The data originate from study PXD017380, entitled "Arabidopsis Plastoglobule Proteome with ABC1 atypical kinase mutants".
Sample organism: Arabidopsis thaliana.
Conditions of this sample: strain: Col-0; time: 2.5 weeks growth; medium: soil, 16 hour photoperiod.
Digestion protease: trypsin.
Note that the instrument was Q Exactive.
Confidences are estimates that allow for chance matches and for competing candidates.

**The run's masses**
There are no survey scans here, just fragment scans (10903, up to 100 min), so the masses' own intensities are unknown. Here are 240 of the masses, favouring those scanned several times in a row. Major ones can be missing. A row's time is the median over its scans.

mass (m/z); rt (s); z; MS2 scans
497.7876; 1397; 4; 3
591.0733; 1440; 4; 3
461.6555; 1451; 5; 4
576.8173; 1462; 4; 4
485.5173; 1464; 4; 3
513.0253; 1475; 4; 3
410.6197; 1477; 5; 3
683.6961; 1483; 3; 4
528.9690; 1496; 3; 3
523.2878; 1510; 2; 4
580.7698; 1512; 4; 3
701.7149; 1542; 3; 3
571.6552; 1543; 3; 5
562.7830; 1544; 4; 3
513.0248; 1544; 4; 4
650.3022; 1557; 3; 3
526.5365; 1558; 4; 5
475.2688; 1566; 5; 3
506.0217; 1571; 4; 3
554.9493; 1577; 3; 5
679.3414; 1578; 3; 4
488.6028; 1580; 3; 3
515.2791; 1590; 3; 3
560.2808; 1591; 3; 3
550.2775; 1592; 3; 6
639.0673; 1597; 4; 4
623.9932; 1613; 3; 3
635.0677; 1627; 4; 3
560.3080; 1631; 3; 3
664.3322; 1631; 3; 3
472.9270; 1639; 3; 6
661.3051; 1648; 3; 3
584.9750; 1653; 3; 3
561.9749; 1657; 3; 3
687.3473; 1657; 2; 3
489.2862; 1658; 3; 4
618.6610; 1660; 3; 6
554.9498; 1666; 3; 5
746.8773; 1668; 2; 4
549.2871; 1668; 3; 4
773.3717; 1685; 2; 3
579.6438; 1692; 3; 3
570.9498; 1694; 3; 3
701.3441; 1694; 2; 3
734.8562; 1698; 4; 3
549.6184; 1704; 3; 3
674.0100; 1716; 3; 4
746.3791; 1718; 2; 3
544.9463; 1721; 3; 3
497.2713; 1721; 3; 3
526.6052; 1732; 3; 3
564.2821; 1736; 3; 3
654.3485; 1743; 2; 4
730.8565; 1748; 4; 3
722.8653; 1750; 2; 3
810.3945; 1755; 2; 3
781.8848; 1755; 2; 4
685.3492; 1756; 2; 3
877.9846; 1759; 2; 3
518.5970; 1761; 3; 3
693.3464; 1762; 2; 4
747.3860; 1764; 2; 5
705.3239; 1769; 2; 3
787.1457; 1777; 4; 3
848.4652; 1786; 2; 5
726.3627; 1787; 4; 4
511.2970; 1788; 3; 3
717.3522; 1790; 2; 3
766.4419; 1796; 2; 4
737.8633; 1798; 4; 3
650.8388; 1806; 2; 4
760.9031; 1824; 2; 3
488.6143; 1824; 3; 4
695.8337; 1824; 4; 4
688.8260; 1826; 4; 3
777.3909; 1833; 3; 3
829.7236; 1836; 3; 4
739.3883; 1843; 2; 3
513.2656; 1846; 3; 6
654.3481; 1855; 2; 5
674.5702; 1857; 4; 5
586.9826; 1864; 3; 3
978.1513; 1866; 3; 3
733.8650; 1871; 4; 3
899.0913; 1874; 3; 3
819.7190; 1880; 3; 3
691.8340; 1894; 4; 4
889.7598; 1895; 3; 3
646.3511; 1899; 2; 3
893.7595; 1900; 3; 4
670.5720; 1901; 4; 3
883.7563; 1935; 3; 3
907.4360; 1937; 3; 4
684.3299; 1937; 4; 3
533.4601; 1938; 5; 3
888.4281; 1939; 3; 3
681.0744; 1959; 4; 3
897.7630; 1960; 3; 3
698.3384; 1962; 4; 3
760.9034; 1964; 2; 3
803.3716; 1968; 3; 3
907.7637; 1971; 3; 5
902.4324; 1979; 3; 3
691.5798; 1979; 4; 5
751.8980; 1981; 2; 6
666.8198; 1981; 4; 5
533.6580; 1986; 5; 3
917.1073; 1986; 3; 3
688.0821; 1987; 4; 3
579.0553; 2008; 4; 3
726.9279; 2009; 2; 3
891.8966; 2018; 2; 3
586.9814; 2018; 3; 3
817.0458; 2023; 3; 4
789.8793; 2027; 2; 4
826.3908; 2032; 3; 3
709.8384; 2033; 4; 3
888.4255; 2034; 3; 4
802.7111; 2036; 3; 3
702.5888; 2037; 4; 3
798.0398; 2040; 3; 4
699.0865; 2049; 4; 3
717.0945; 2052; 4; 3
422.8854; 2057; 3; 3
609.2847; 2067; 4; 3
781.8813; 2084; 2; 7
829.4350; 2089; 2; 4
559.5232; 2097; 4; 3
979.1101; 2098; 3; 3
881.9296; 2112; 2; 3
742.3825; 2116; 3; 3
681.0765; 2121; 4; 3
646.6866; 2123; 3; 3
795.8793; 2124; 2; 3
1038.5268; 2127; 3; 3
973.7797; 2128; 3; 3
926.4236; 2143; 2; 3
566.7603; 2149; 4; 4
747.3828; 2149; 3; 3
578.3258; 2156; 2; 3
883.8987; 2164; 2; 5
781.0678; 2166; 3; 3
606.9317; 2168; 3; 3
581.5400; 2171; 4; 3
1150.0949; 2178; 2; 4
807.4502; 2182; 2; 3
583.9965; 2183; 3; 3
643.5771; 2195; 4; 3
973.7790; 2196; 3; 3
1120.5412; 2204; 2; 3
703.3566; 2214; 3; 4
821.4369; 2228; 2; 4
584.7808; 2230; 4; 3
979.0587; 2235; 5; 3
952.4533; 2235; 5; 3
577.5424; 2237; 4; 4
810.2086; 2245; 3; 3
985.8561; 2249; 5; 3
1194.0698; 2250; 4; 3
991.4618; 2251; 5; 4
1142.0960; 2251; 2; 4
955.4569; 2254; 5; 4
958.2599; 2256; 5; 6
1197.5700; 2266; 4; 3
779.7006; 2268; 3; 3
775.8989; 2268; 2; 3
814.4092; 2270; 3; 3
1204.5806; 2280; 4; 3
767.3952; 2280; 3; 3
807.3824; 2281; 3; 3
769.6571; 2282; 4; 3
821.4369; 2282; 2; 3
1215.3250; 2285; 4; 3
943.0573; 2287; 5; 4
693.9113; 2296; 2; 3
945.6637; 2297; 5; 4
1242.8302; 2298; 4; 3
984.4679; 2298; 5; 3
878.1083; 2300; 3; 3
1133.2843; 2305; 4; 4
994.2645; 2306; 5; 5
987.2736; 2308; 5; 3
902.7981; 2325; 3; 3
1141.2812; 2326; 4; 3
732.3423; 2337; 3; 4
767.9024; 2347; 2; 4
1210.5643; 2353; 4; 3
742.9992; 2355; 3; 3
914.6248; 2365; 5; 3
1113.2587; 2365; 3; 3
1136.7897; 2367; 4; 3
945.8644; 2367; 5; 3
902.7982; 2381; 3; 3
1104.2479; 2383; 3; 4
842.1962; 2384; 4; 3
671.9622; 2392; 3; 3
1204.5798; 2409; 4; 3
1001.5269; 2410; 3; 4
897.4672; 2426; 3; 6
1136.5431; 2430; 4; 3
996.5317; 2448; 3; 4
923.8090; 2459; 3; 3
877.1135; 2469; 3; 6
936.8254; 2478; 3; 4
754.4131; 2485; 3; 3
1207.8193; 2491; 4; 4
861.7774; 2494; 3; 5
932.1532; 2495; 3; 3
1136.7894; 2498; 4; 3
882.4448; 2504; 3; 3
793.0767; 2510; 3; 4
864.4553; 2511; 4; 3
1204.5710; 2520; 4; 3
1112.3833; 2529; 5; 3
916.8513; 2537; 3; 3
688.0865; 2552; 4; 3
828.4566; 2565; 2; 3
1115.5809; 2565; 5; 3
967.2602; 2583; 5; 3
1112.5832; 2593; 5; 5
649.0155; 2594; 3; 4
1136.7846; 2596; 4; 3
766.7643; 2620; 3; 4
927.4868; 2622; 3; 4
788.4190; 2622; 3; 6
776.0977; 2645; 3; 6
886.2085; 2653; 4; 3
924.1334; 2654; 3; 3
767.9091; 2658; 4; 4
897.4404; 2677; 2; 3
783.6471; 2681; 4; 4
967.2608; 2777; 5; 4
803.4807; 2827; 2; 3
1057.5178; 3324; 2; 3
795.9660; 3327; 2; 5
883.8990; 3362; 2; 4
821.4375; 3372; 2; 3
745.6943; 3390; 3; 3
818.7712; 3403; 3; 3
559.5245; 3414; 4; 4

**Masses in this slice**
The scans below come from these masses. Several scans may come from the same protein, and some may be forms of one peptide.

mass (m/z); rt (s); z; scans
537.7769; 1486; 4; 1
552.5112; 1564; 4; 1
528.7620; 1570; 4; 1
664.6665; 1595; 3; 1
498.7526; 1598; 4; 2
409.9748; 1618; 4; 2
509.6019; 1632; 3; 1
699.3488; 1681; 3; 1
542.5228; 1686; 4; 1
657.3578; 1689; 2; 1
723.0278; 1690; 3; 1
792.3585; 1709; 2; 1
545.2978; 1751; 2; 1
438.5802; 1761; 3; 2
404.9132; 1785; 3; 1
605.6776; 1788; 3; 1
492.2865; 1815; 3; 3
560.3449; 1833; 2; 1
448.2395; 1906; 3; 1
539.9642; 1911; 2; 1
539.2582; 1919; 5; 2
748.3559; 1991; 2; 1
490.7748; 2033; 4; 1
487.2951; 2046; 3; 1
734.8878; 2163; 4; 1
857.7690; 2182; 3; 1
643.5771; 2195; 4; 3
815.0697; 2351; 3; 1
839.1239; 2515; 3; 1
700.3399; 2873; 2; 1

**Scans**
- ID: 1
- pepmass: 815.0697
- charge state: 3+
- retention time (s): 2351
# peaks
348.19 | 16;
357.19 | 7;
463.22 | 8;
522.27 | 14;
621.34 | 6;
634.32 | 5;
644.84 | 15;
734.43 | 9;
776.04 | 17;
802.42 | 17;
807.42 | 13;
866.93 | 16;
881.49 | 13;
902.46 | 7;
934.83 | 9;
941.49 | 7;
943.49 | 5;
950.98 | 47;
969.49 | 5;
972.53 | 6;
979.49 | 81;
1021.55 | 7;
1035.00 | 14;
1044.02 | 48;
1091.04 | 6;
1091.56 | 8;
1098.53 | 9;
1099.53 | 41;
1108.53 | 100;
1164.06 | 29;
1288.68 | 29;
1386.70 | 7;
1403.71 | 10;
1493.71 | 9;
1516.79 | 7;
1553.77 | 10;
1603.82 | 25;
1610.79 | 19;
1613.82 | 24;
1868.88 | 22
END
Fragment assignments:
y4	348.19
y5 +D	463.22
y11	1288.68
y11²⁺	644.84
y12 +D	1403.71
y13 +L	1516.79
y14 +S	1603.82
y14²⁺	802.42
y15²⁺ +E	866.93
y16²⁺ +A	902.46
y17²⁺ +P	950.98
y18²⁺ +G	979.49
y19²⁺ +E	1044.02
y20²⁺ +E	1108.53
y19-H2O²⁺	1035.00
y20-H2O²⁺	1099.53
y21-NH3²⁺	1164.06
Proposed sequence: VQEEGPAESLDYRVFFLDGSGK (prob. 99%)
From: Soluble inorganic pyrophosphatase 6, chloroplastic (PPA6, Q9LXC9)

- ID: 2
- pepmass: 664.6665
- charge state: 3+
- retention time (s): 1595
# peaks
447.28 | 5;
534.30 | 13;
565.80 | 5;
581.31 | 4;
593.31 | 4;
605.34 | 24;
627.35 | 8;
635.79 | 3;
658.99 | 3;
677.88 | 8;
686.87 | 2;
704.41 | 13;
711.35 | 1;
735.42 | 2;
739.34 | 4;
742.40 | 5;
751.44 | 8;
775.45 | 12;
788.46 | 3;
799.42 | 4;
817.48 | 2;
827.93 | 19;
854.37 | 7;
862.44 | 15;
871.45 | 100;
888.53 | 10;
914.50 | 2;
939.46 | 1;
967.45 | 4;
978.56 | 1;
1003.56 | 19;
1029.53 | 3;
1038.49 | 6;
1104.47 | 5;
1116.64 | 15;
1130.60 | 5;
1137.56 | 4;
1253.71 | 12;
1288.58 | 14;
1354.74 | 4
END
Fragment assignments:
y4	447.28
y5 +S	534.30
y6 +A	605.34
y7 +V	704.41
y8 +A	775.45
y9 +L	888.53
y10 +D	1003.56
y11 +L	1116.64
y12 +H	1253.71
y12²⁺	627.35
y13 +T	1354.74
y13²⁺	677.88
y14²⁺ +E	742.40
y15²⁺ +N	799.42
y16²⁺ +G	827.93
y17²⁺ +S	871.45
y17³⁺	581.31
b10	1104.47
b12 +LA	1288.58
y17-H2O²⁺	862.44
b12-H2O²⁺	635.79
p-NH3³⁺	658.99
Proposed sequence: SYSGNETHLDLAVASGSKR (prob. 99%)
From: Uncharacterized methyltransferase At1g78140, chloroplastic (At1g78140, Q8LBV4)

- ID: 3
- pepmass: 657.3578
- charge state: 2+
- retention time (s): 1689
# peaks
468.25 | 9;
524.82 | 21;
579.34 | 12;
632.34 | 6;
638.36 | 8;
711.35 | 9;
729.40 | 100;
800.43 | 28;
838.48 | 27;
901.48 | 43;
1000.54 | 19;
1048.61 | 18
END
Fragment assignments:
y7	632.34
y8 +P	729.40
y9 +A	800.43
y10 +T	901.48
y11 +V	1000.54
Proposed sequence: AIEVTAPGGGSLNK (prob. 90%)
From: Cold shock domain-containing protein 3 (CSP3, Q94C69)

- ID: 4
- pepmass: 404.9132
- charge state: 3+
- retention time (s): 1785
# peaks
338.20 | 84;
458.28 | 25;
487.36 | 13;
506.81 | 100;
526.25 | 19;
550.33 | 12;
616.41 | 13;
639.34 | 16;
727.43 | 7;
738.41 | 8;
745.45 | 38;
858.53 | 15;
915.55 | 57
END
Fragment assignments:
y4	487.36
y5 +E	616.41
y6 +E	745.45
y7 +I	858.53
y8 +G	915.55
y8²⁺	458.28
y9²⁺ +P	506.81
y10²⁺ +S	550.33
y6-H2O	727.43
internal-PGIEE	526.25
internal-PGIEEL	639.34
Proposed sequence: LSPGIEELVKK (prob. 99%)
From: Phosphoserine phosphatase, chloroplastic (PSP, O82796)

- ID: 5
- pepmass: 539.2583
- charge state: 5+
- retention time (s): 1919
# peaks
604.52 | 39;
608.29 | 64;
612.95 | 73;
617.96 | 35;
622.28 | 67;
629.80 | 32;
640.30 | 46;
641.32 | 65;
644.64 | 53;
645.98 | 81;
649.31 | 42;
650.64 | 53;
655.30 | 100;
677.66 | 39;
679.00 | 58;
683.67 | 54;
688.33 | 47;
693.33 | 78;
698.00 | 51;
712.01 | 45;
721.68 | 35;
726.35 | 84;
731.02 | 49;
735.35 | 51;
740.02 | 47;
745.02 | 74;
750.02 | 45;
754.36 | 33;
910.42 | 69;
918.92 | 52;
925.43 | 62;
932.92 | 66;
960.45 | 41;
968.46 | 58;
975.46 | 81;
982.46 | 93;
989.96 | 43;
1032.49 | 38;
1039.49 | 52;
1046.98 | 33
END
Fragment assignments: none made
Proposed sequence: none found

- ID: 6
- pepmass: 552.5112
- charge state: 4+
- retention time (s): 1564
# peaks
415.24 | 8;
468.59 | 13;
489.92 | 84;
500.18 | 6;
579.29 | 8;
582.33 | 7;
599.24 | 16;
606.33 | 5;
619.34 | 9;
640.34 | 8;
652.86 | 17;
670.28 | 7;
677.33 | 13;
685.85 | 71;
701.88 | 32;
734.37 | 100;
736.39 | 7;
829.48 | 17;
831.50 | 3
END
Fragment assignments:
y5	619.34
y7 +PI	829.48
y7²⁺	415.24
b4	500.18
b5 +V	599.24
b6 +A	670.28
Proposed sequence: AKM(ox)EVATDEDFTPIKQDTK with an aluminium ion in place of three protons (+23.958 Da) (unlocalised) (prob. 40%)
From: Soluble inorganic pyrophosphatase 6, chloroplastic (PPA6, Q9LXC9), if the peptide is right

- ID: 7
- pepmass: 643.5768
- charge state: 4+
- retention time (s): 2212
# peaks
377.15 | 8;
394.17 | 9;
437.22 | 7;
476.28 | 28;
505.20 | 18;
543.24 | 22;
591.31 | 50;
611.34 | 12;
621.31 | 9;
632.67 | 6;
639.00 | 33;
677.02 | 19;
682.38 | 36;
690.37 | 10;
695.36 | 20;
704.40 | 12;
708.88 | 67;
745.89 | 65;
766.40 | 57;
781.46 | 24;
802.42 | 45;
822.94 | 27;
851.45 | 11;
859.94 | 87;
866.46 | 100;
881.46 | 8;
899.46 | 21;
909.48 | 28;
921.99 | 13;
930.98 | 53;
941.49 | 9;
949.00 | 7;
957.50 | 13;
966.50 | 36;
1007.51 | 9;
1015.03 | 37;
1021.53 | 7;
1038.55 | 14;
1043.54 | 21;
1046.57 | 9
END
Compared with scan 1, this peptide measures about 128.09 Da heavier. Moved by the same mass, divided by the ion's charge: that scan's y4 to 476.28 (y5 here), y5 to 591.31 (y6 here), y11²⁺ to 708.88 (y12²⁺ here), y14²⁺ to 866.46 (y15²⁺ here), y15²⁺ to 930.98 (y16²⁺ here).
Fragment assignments:
y5	476.28
y6 +D	591.31
y7 +L	704.40
y12²⁺	708.88
y13²⁺ +D	766.40
y14²⁺ +L	822.94
y15²⁺ +S	866.46
y16²⁺ +E	930.98
y17²⁺ +A	966.50
y18²⁺ +P	1015.03
y18³⁺	677.02
y19²⁺ +G	1043.54
b5	543.24
y16-H2O²⁺	921.99
y17-H2O²⁺	957.50
Proposed sequence: VQEEGPAESLDYRVFFLDGSGKK (prob. 99%)
From: Soluble inorganic pyrophosphatase 6, chloroplastic (PPA6, Q9LXC9)

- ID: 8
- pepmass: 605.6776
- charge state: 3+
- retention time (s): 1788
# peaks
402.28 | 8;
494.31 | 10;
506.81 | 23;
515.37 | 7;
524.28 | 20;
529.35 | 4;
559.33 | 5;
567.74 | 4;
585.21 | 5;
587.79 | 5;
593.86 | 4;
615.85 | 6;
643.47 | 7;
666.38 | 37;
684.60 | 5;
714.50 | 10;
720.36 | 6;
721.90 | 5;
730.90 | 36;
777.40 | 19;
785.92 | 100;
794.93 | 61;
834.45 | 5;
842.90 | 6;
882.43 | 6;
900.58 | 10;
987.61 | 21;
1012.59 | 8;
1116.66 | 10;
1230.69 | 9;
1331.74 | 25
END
Fragment assignments:
y3 +VKR	402.28
y4 +L	515.37
y5 +K	643.47
y6 +A	714.50
y7 +W	900.58
y8 +S	987.61
y8²⁺	494.31
y9 +E	1116.66
y10 +N	1230.69
y10²⁺	615.85
y11 +T	1331.74
y11²⁺	666.38
y12²⁺ +E	730.90
y13²⁺ +Q	794.93
y12-H2O²⁺	721.90
y13-H2O²⁺	785.92
Proposed sequence: IIQETNESWAKLVKR (prob. 99%)
From: Soluble inorganic pyrophosphatase 6, chloroplastic (PPA6, Q9LXC9)

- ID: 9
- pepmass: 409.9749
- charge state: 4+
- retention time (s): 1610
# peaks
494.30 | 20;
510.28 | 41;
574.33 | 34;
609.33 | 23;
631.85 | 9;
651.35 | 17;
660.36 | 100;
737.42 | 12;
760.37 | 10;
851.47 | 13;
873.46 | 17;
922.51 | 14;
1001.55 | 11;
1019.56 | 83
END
Fragment assignments:
y4	494.30
y5 +D	609.33
y6 +K	737.42
y7 +N	851.47
y8 +A	922.51
y9 +P	1019.56
y9²⁺	510.28
y10²⁺ +K	574.33
y11²⁺ +D	631.85
y12²⁺ +G	660.36
y9-H2O	1001.55
y12-H2O²⁺	651.35
Proposed sequence: FGLGDKPANKDYALK (prob. 99%)
From: Soluble inorganic pyrophosphatase 6, chloroplastic (PPA6, Q9LXC9)

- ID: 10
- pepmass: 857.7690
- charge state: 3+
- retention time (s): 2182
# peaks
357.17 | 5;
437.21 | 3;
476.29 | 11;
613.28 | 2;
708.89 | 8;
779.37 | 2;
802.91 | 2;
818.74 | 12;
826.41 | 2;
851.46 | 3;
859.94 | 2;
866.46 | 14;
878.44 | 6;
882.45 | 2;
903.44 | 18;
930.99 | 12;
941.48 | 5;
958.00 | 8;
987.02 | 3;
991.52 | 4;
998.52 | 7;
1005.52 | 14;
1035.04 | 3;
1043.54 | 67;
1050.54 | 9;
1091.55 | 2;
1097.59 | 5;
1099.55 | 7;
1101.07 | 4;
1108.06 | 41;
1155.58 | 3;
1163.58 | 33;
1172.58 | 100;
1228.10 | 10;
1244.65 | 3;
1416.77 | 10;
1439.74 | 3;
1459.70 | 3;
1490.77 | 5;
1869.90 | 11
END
The same neutral mass as scan 7, at another charge and at about the same time. The peaks in common include scan 7's y5, y12²⁺, y15²⁺, y16²⁺ and y19²⁺.
Fragment assignments:
y5	476.29
y8 +FLD	851.46
y9 +F	998.52
y10 +V	1097.59
y12 +YR	1416.77
y12²⁺	708.89
y15²⁺ +SLD	866.46
y16²⁺ +E	930.99
y19²⁺ +GPA	1043.54
y20²⁺ +E	1108.06
y21²⁺ +E	1172.58
b3 +VQE	357.17
y17-NH3²⁺	958.00
y19-NH3²⁺	1035.04
y20-NH3²⁺	1099.55
y21-H2O²⁺	1163.58
y22-NH3²⁺	1228.10
internal-PAESLD	613.28
Proposed sequence: VQEEGPAESLDYRVFFLDGSGKK (prob. 90%)
From: Soluble inorganic pyrophosphatase 6, chloroplastic (PPA6, Q9LXC9)

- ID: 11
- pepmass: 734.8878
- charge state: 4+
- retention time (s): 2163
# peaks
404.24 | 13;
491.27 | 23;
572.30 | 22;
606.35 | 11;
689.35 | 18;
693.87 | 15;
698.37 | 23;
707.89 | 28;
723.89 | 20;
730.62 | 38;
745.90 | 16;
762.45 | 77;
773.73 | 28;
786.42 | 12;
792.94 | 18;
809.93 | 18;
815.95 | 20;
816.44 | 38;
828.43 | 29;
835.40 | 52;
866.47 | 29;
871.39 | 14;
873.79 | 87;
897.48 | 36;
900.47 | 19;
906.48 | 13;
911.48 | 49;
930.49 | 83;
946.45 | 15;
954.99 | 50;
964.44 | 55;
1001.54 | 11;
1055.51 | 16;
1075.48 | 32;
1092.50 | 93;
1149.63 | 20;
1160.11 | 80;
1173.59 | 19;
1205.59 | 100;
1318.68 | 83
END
Fragment assignments:
y4	491.27
y7 +TNE	835.40
y8 +E	964.44
y9 +Q	1092.50
y10 +I	1205.59
y11 +I	1318.68
y12²⁺ +K	723.89
y14²⁺ +AL	815.95
y15²⁺ +Y	897.48
y16²⁺ +D	954.99
y20²⁺	1160.11
y20³⁺	773.73
y21³⁺ +K	816.44
y23³⁺ +GD	873.79
y24³⁺ +L	911.48
y25³⁺ +G	930.49
b8	786.42
b9 +N	900.47
b11²⁺ +KD	572.30
b13²⁺ +YA	689.35
b14²⁺ +L	745.90
b15²⁺ +K	809.93
b16²⁺ +I	866.47
y8-H2O	946.45
y9-NH3	1075.48
b7-NH3	698.37
p-NH3⁴⁺	730.62
Proposed sequence: FGLGDKPANKDYALKIIQETNESWAK (prob. 99%)
From: Soluble inorganic pyrophosphatase 6, chloroplastic (PPA6, Q9LXC9)

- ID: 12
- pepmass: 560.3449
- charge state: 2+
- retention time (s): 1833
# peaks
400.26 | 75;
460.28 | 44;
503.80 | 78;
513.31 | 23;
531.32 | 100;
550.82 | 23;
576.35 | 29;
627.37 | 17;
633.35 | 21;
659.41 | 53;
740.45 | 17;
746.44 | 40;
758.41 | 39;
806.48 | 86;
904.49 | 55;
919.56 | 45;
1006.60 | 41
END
Fragment assignments:
y5	531.32
y6 +K	659.41
y7 +F	806.48
y8 +L	919.56
y8²⁺	460.28
y9 +S	1006.60
y9²⁺	503.80
y5-H2O	513.31
Proposed sequence: LSLFKPSLSK (prob. 99%)
From: Phosphoserine phosphatase, chloroplastic (PSP, O82796)

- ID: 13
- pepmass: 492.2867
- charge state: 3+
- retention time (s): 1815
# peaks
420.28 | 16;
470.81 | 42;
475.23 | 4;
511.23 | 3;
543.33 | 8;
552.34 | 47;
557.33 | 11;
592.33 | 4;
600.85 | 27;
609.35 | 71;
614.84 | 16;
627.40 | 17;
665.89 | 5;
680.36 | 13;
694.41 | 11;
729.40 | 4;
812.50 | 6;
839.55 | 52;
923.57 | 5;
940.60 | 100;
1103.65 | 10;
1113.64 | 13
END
Fragment assignments:
y6	627.40
y8 +IV	839.55
y8²⁺	420.28
y9 +T	940.60
y9²⁺	470.81
y10 +Y	1103.65
y10²⁺	552.34
y11²⁺ +N	609.35
y12²⁺ +I	665.89
y13²⁺ +G	694.41
y9-NH3	923.57
y10-H2O²⁺	543.33
y11-NH3²⁺	600.85
Proposed sequence: SGINYTIVRPGGLK (prob. 99%)
From: Uncharacterized protein At2g34460, chloroplastic (At2g34460, Q8H124)

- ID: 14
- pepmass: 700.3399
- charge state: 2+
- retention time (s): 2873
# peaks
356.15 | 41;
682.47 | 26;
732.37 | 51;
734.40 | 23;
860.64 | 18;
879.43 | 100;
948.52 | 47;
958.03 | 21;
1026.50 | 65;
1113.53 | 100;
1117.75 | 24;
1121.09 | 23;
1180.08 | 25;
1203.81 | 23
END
Fragment assignments:
y6	732.37
y7 +F	879.43
y8 +F	1026.50
y9 +S	1113.53
Proposed sequence: (ac)-MLSFFSNQIDR (prob. 90%)
From: AT4g34920/F11I11_160 (T11I11.160, Q9SW43)

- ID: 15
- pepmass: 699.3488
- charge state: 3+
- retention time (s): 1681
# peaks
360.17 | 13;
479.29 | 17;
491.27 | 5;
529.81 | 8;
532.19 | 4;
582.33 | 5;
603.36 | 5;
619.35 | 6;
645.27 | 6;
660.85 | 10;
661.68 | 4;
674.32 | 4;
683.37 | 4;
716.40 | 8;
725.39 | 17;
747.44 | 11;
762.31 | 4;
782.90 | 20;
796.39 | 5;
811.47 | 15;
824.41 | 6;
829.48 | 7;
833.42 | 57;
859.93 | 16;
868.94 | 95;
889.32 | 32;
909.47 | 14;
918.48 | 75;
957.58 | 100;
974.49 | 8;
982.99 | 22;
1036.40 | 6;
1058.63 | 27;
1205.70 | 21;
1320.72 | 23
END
Fragment assignments:
y5	619.35
y6 +K	747.44
y8 +PI	957.58
y8²⁺	479.29
y9 +T	1058.63
y9²⁺	529.81
y10 +F	1205.70
y10²⁺	603.36
y11 +D	1320.72
y11²⁺	660.85
y12²⁺ +E	725.39
y13²⁺ +D	782.90
y14²⁺ +T	833.42
y15²⁺ +A	868.94
y16²⁺ +V	918.48
y17²⁺ +E	982.99
y14-H2O²⁺	824.41
y15-H2O²⁺	859.93
y16-H2O²⁺	909.47
y17-NH3²⁺	974.49
internal-PIKQD	582.33
internal-PIKQDT	683.37
Proposed sequence: MEVATDEDFTPIKQDTKK (prob. 99%)
From: Soluble inorganic pyrophosphatase 6, chloroplastic (PPA6, Q9LXC9)

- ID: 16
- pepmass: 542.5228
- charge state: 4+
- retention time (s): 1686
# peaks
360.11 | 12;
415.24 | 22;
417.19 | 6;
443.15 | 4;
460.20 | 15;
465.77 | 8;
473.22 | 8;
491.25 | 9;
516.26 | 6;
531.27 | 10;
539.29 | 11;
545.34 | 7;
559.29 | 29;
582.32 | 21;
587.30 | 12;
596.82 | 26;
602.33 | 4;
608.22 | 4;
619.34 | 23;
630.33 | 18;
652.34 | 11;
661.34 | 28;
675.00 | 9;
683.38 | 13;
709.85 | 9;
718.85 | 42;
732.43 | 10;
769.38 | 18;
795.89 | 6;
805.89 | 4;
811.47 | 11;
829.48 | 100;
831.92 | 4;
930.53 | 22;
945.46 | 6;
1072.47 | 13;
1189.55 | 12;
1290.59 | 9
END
Fragment assignments:
y4	491.25
y5 +K	619.34
y6 +I	732.43
y7 +P	829.48
y7²⁺	415.24
y8 +T	930.53
y8²⁺	465.77
y9²⁺ +F	539.29
y10²⁺ +D	596.82
y11²⁺ +E	661.34
y12²⁺ +D	718.85
y13²⁺ +T	769.38
b5	559.29
b6 +A	630.33
y7-H2O	811.47
y11-H2O²⁺	652.34
y12-H2O²⁺	709.85
y14-H2O²⁺	795.89
b10-H2O	1072.47
a6	602.33
internal-DED	360.11
internal-PIKQD	582.32
internal-PIKQDT	683.38
Proposed sequence: AKMEVATDEDFTPIKQDTK (prob. 99%)
From: Soluble inorganic pyrophosphatase 6, chloroplastic (PPA6, Q9LXC9)

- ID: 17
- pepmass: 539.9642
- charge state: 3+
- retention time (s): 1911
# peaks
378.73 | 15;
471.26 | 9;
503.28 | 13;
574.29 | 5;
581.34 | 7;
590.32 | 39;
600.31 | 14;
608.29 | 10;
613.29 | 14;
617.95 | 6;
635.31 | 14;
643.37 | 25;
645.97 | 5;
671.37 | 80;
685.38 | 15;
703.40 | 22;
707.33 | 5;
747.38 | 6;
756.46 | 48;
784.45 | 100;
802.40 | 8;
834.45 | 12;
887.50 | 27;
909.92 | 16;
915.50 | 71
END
Fragment assignments:
y5	503.28
y6 +S	590.32
y7 +L	703.40
y8 +M	834.45
b6	671.37
b7 +I	784.45
b8 +M	915.50
y7-H2O	685.38
a6	643.37
a7	756.46
a8	887.50
Proposed sequence: VRNGPFIMLSATKPS (prob. 90%)
From: Uncharacterized methyltransferase At1g78140, chloroplastic (At1g78140, Q8LBV4)

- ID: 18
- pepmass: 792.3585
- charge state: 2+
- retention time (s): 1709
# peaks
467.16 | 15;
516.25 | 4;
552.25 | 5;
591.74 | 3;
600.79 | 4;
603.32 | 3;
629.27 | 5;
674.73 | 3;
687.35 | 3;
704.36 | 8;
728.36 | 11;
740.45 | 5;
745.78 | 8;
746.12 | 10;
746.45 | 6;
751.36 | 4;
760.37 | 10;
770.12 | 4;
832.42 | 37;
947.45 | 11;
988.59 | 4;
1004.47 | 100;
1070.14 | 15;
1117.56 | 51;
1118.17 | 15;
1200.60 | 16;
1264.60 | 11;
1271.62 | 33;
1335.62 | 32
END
Fragment assignments:
y5	603.32
y6 +T	704.36
y8 +GA	832.42
y9 +D	947.45
y10 +G	1004.47
y11 +I	1117.56
y12 +M(ox)	1264.60
y13 +A	1335.62
b4	467.16
y12-CH4SO	1200.60
y13-CH4SO	1271.62
b5-CH4SO	516.25
Proposed sequence: TM(ox)AM(ox)IGDGATDLEAR (prob. 99%)
From: Phosphoserine phosphatase, chloroplastic (PSP, O82796)

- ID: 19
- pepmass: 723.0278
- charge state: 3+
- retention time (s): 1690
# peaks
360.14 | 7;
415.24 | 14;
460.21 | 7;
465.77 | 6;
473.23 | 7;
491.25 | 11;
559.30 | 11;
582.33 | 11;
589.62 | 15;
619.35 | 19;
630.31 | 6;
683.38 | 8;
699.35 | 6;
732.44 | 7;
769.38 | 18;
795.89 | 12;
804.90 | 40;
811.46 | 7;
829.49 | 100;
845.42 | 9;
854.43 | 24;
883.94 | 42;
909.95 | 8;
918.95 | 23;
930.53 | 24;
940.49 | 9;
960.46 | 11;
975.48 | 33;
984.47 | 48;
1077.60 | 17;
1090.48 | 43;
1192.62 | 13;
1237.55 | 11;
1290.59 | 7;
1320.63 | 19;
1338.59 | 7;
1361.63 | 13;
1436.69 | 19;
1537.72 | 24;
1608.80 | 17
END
Same neutral mass as scan 16, at another charge and at about the same time. Recurring here: that scan's b5, y4, y5, y7, y7²⁺, y8, y8²⁺ and y13²⁺.
Fragment assignments:
y4	491.25
y5 +K	619.35
y7 +PI	829.49
y7²⁺	415.24
y8 +T	930.53
y8²⁺	465.77
y9 +F	1077.60
y10 +D	1192.62
y12 +DE	1436.69
y13²⁺ +T	769.38
y14 +A	1608.80
y14²⁺	804.90
y15²⁺ +V	854.43
y16²⁺ +E	918.95
y17²⁺ +M	984.47
y18³⁺ +K	699.35
b5	559.30
b10	1090.48
b11 +F	1237.55
b12 +T	1338.59
b17²⁺	960.46
y4-H2O	473.23
y14-H2O²⁺	795.89
y15-H2O²⁺	845.42
y16-H2O²⁺	909.95
internal-PIKQD	582.33
internal-PIKQDT	683.38
Proposed sequence: AKMEVATDEDFTPIKQDTK (prob. 99%)
From: Soluble inorganic pyrophosphatase 6, chloroplastic (PPA6, Q9LXC9)

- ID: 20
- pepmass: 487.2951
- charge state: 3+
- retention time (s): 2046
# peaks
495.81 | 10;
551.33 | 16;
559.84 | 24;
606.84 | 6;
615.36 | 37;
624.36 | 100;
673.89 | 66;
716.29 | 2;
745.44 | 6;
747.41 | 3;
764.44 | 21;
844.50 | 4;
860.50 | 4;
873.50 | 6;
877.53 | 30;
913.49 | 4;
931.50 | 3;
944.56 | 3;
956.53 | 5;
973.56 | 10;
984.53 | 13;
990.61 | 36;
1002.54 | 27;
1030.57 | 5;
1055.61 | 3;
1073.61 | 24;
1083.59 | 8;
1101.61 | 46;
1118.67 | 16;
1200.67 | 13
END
Fragment assignments:
y7	764.44
y8 +L	877.53
y9 +L	990.61
y9²⁺	495.81
y10 +Q	1118.67
y10²⁺	559.84
y11²⁺ +E	624.36
y12²⁺ +V	673.89
y8-NH3	860.50
y10-NH3²⁺	551.33
y11-H2O²⁺	615.36
Proposed sequence: IVEQLLSRGFAVK (prob. 99%)
From: Uncharacterized protein At2g34460, chloroplastic (At2g34460, Q8H124)

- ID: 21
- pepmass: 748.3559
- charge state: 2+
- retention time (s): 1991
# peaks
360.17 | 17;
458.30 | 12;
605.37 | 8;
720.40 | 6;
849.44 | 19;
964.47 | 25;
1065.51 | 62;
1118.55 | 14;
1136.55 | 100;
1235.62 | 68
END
Against scan 15, this peptide measures about 600.33 Da lighter. Shifted by that mass: that scan's y9 to 458.30 (y4 here), y10 to 605.37 (y5 here), y11 to 720.40 (y6 here).
Fragment assignments:
y4	458.30
y5 +F	605.37
y6 +D	720.40
y7 +E	849.44
y8 +D	964.47
y9 +T	1065.51
y10 +A	1136.55
y11 +V	1235.62
y10-H2O	1118.55
Proposed sequence: MEVATDEDFTPIK (prob. 99%)
From: Soluble inorganic pyrophosphatase 6, chloroplastic (PPA6, Q9LXC9)

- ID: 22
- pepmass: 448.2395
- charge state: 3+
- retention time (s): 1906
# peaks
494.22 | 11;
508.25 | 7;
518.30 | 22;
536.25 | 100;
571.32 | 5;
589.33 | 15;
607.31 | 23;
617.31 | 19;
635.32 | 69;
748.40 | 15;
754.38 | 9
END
Fragment assignments:
y5	518.30
y6 +A	589.33
b4	494.22
b5 +L	607.31
b6 +F	754.38
y6-H2O	571.32
Proposed sequence: SYKDLFASVKGQ (prob. 90%)
From: Uncharacterized protein At2g34460, chloroplastic (At2g34460, Q8H124)

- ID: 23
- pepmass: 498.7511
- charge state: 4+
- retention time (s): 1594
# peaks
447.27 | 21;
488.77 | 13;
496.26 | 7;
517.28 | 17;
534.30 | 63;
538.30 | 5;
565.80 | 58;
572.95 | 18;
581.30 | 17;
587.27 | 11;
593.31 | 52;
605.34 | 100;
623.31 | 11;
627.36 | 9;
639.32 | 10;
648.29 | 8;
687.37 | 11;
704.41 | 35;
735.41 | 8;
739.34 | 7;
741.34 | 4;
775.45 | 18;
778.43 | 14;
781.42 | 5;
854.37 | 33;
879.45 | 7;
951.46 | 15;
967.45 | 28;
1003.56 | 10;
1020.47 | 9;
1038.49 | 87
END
Same neutral mass as scan 2, at another charge and at about the same time. The peaks in common include that scan's y4, y5, y6, y7, y8, y10, y12²⁺ and y17³⁺.
Fragment assignments:
y4	447.27
y5 +S	534.30
y6 +A	605.34
y7 +V	704.41
y8 +A	775.45
y10 +DL	1003.56
y12²⁺ +HL	627.36
y17³⁺	581.30
y5-NH3	517.28
Proposed sequence: SYSGNETHLDLAVASGSKR (prob. 90%)
From: Uncharacterized methyltransferase At1g78140, chloroplastic (At1g78140, Q8LBV4)

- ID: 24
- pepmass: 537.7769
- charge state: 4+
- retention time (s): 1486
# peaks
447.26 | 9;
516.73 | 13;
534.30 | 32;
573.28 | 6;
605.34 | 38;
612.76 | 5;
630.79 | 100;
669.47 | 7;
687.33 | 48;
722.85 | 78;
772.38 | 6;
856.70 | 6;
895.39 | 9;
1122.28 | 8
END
Relative to scan 23, this peptide measures about 156.10 Da heavier. Recurring here: scan 23's y4, y5 and y6.
Fragment assignments:
y4	447.26
y5 +S	534.30
y6 +A	605.34
b8	895.39
b9²⁺ +H	516.73
b10²⁺ +L	573.28
b11²⁺ +D	630.79
b12²⁺ +L	687.33
b13²⁺ +A	722.85
b14²⁺ +V	772.38
Proposed sequence: RSYSGNETHLDLAVASGSKR (prob. 90%)
From: Uncharacterized methyltransferase At1g78140, chloroplastic (At1g78140, Q8LBV4)

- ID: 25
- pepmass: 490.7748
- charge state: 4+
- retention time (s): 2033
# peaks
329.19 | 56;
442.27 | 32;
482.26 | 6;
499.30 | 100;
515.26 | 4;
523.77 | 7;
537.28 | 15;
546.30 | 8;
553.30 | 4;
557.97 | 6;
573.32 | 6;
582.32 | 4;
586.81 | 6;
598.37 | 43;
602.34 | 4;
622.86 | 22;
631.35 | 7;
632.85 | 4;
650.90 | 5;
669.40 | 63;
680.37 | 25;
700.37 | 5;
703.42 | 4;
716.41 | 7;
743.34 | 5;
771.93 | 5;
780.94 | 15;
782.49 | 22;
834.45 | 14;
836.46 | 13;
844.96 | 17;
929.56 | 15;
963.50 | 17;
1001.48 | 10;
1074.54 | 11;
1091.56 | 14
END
Fragment assignments:
y3 +GPR	329.19
y5 +GL	499.30
y6 +V	598.37
y7 +A	669.40
y8 +I	782.49
y9 +F	929.56
y12²⁺ +KDK	650.90
y13²⁺ +M	716.41
y14²⁺ +E	780.94
b16²⁺	844.96
y5-NH3	482.26
y14-H2O²⁺	771.93
y15-NH3²⁺	836.46
Proposed sequence: ATVQEMKDKFIAVGLGPR (prob. 99%)
From: Thylakoid lumenal 29 kDa protein, chloroplastic (TL29, P82281)

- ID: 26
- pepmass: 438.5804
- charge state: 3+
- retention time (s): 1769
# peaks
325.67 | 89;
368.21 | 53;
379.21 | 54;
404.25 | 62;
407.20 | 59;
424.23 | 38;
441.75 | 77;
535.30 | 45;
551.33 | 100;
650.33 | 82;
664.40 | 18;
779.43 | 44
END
Fragment assignments:
y4	404.25
y5 +F	551.33
y6 +L	664.40
y7 +D	779.43
b3 +RSY	407.20
b4 +K	535.30
b5 +D	650.33
b5²⁺	325.67
a3	379.21
Proposed sequence: RSYKDLFASVK (prob. 99%)
From: Uncharacterized protein At2g34460, chloroplastic (At2g34460, Q8H124)

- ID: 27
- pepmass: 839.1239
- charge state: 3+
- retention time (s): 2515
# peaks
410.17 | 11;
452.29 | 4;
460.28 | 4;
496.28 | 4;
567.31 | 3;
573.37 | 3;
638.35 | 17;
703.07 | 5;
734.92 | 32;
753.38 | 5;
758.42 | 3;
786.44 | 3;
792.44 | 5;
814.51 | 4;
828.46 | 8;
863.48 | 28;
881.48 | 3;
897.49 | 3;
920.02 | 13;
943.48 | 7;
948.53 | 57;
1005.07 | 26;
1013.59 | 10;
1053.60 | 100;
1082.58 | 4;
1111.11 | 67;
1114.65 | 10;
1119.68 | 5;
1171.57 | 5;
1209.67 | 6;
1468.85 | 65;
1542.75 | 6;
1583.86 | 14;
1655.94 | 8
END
Fragment assignments:
y4	460.28
y5 +L	573.37
y7 +LQ	814.51
y9 +AQ	1013.59
y10 +T	1114.65
y13 +PEK	1468.85
y13²⁺	734.92
y14 +D	1583.86
y14²⁺	792.44
y16²⁺ +AA	863.48
y17²⁺ +L	920.02
y18²⁺ +G	948.53
y19²⁺ +L	1005.07
y20²⁺ +P	1053.60
y21²⁺ +D	1111.11
b3 +FFD	410.17
internal-PLGLA	452.29
Proposed sequence: FFDPLGLAADPEKTAQLQLAEIK (prob. 99%)
From: Chlorophyll a-b binding protein CP29.1, chloroplastic (LHCB4.1, Q07473)

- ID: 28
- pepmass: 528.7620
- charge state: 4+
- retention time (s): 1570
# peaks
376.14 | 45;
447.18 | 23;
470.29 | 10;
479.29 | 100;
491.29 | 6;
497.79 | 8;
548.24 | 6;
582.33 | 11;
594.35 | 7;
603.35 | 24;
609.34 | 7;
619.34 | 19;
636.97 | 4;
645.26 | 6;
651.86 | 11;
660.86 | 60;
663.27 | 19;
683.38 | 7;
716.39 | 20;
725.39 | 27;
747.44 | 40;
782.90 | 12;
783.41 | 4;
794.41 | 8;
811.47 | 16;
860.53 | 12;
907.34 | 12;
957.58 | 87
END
Compared with scan 15, the neutral mass is about 15.99 Da heavier. Shared peaks include that scan's y5, y6, y8, y8²⁺, y10²⁺, y11²⁺, y12²⁺ and y13²⁺.
Fragment assignments:
y4	491.29
y5 +Q	619.34
y6 +K	747.44
y7 +I	860.53
y8 +P	957.58
y8²⁺	479.29
y10²⁺ +FT	603.35
y11²⁺ +D	660.86
y12²⁺ +E	725.39
y13²⁺ +D	782.90
b5	548.24
b6 +D	663.27
b8 +ED	907.34
y8-H2O²⁺	470.29
y10-H2O²⁺	594.35
y11-H2O²⁺	651.86
y12-H2O²⁺	716.39
b6-H2O	645.26
internal-PIKQD	582.33
internal-PIKQDT	683.38
Proposed sequence: M(ox)EVATDEDFTPIKQDTKK (prob. 99%)
From: Soluble inorganic pyrophosphatase 6, chloroplastic (PPA6, Q9LXC9)

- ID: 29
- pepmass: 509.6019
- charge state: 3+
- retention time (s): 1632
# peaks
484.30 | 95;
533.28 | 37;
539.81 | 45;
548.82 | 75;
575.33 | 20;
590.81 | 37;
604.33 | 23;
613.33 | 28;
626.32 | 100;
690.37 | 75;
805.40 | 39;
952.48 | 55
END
Fragment assignments:
y6	690.37
y7 +D	805.40
y8 +F	952.48
y9²⁺ +I	533.28
y10²⁺ +D	590.81
y11²⁺ +A	626.32
b5	575.33
Proposed sequence: FKADIFDKETGQK (prob. 99%)
From: Nudix hydrolase 14, chloroplastic (NUDT14, Q9SZ63)

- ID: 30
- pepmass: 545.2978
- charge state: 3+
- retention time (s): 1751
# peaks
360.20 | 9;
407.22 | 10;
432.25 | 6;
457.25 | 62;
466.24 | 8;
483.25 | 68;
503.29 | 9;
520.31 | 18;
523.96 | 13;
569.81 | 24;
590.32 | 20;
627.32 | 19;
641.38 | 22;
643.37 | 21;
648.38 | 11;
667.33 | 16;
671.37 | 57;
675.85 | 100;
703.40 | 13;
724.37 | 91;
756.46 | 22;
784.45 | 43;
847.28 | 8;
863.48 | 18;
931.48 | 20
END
Against scan 17, this peptide measures about 16.00 Da heavier. The peaks in common include scan 17's b6, b7, y5, y6 and y7. Moved by the same mass: scan 17's b8 to 931.48.
Fragment assignments:
y4	432.25
y5 +A	503.29
y6 +S	590.32
y7 +L	703.40
b6	671.37
b7 +I	784.45
b8 +M(ox)	931.48
b8²⁺	466.24
b8-H2O²⁺	457.25
a6	643.37
a7	756.46
p-CH4SO³⁺	523.96
Proposed sequence: VRNGPFIM(ox)LSATKPS (prob. 90%)
From: Uncharacterized methyltransferase At1g78140, chloroplastic (At1g78140, Q8LBV4)

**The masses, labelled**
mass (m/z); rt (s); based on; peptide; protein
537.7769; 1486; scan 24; RSYSGNETHLDLAVASGSKR; At1g78140
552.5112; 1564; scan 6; AKM(ox)EVATDEDFTPIKQDTK, carrying an aluminium ion in place of three protons (+23.958 Da) at an undetermined site (only a guess); PPA6, if the peptide is right
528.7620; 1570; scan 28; M(ox)EVATDEDFTPIKQDTKK; PPA6
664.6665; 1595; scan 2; SYSGNETHLDLAVASGSKR; At1g78140
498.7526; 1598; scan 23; SYSGNETHLDLAVASGSKR; At1g78140
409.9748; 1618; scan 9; FGLGDKPANKDYALK; PPA6
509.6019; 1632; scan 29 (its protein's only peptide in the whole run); FKADIFDKETGQK; NUDT14 (rests on one peptide)
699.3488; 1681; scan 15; MEVATDEDFTPIKQDTKK; PPA6
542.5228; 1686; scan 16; AKMEVATDEDFTPIKQDTK; PPA6
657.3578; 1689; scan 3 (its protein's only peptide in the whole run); AIEVTAPGGGSLNK; CSP3 (rests on one peptide)
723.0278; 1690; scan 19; AKMEVATDEDFTPIKQDTK; PPA6
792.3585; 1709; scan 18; TM(ox)AM(ox)IGDGATDLEAR; PSP
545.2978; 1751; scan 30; VRNGPFIM(ox)LSATKPS; At1g78140
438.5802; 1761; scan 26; RSYKDLFASVK; At2g34460
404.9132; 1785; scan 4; LSPGIEELVKK; PSP
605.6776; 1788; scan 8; IIQETNESWAKLVKR; PPA6
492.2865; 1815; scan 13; SGINYTIVRPGGLK; At2g34460
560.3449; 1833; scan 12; LSLFKPSLSK; PSP
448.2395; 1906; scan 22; SYKDLFASVKGQ; At2g34460
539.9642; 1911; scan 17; VRNGPFIMLSATKPS; At1g78140
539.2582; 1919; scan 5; unknown; -
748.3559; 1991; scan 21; MEVATDEDFTPIK; PPA6
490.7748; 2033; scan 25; ATVQEMKDKFIAVGLGPR; TL29
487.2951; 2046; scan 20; IVEQLLSRGFAVK; At2g34460
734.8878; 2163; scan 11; FGLGDKPANKDYALKIIQETNESWAK; PPA6
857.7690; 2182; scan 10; VQEEGPAESLDYRVFFLDGSGKK; PPA6
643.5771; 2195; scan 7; VQEEGPAESLDYRVFFLDGSGKK; PPA6
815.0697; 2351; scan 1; VQEEGPAESLDYRVFFLDGSGK; PPA6
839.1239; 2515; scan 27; FFDPLGLAADPEKTAQLQLAEIK; LHCB4.1
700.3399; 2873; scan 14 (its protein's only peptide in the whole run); (ac)-MLSFFSNQIDR; T11I11.160 (rests on one peptide)

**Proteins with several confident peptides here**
- Scans 1, 7, 8, 9, 10, 11, 15, 16, 19, 21 and 28: 8 peptides of Soluble inorganic pyrophosphatase 6, chloroplastic (PPA6, Q9LXC9). These scans cover residues 67-89, 117-136 and 261-290 of its 300 residues. Scan 6 may belong here too.
- Scans 2, 17, 23, 24 and 30: 3 peptides of Uncharacterized methyltransferase At1g78140, chloroplastic (At1g78140, Q8LBV4). These scans cover residues 111-130 and 341-355 of its 355 residues.
- Scans 4, 12 and 18: 3 peptides of Phosphoserine phosphatase, chloroplastic (PSP, O82796). These scans cover residues 135-144, 156-166 and 242-256 of its 295 residues.
- Scans 13, 20, 22 and 26: 4 peptides of Uncharacterized protein At2g34460, chloroplastic (At2g34460, Q8H124). These scans cover residues 62-74, 200-213 and 268-280 of its 280 residues.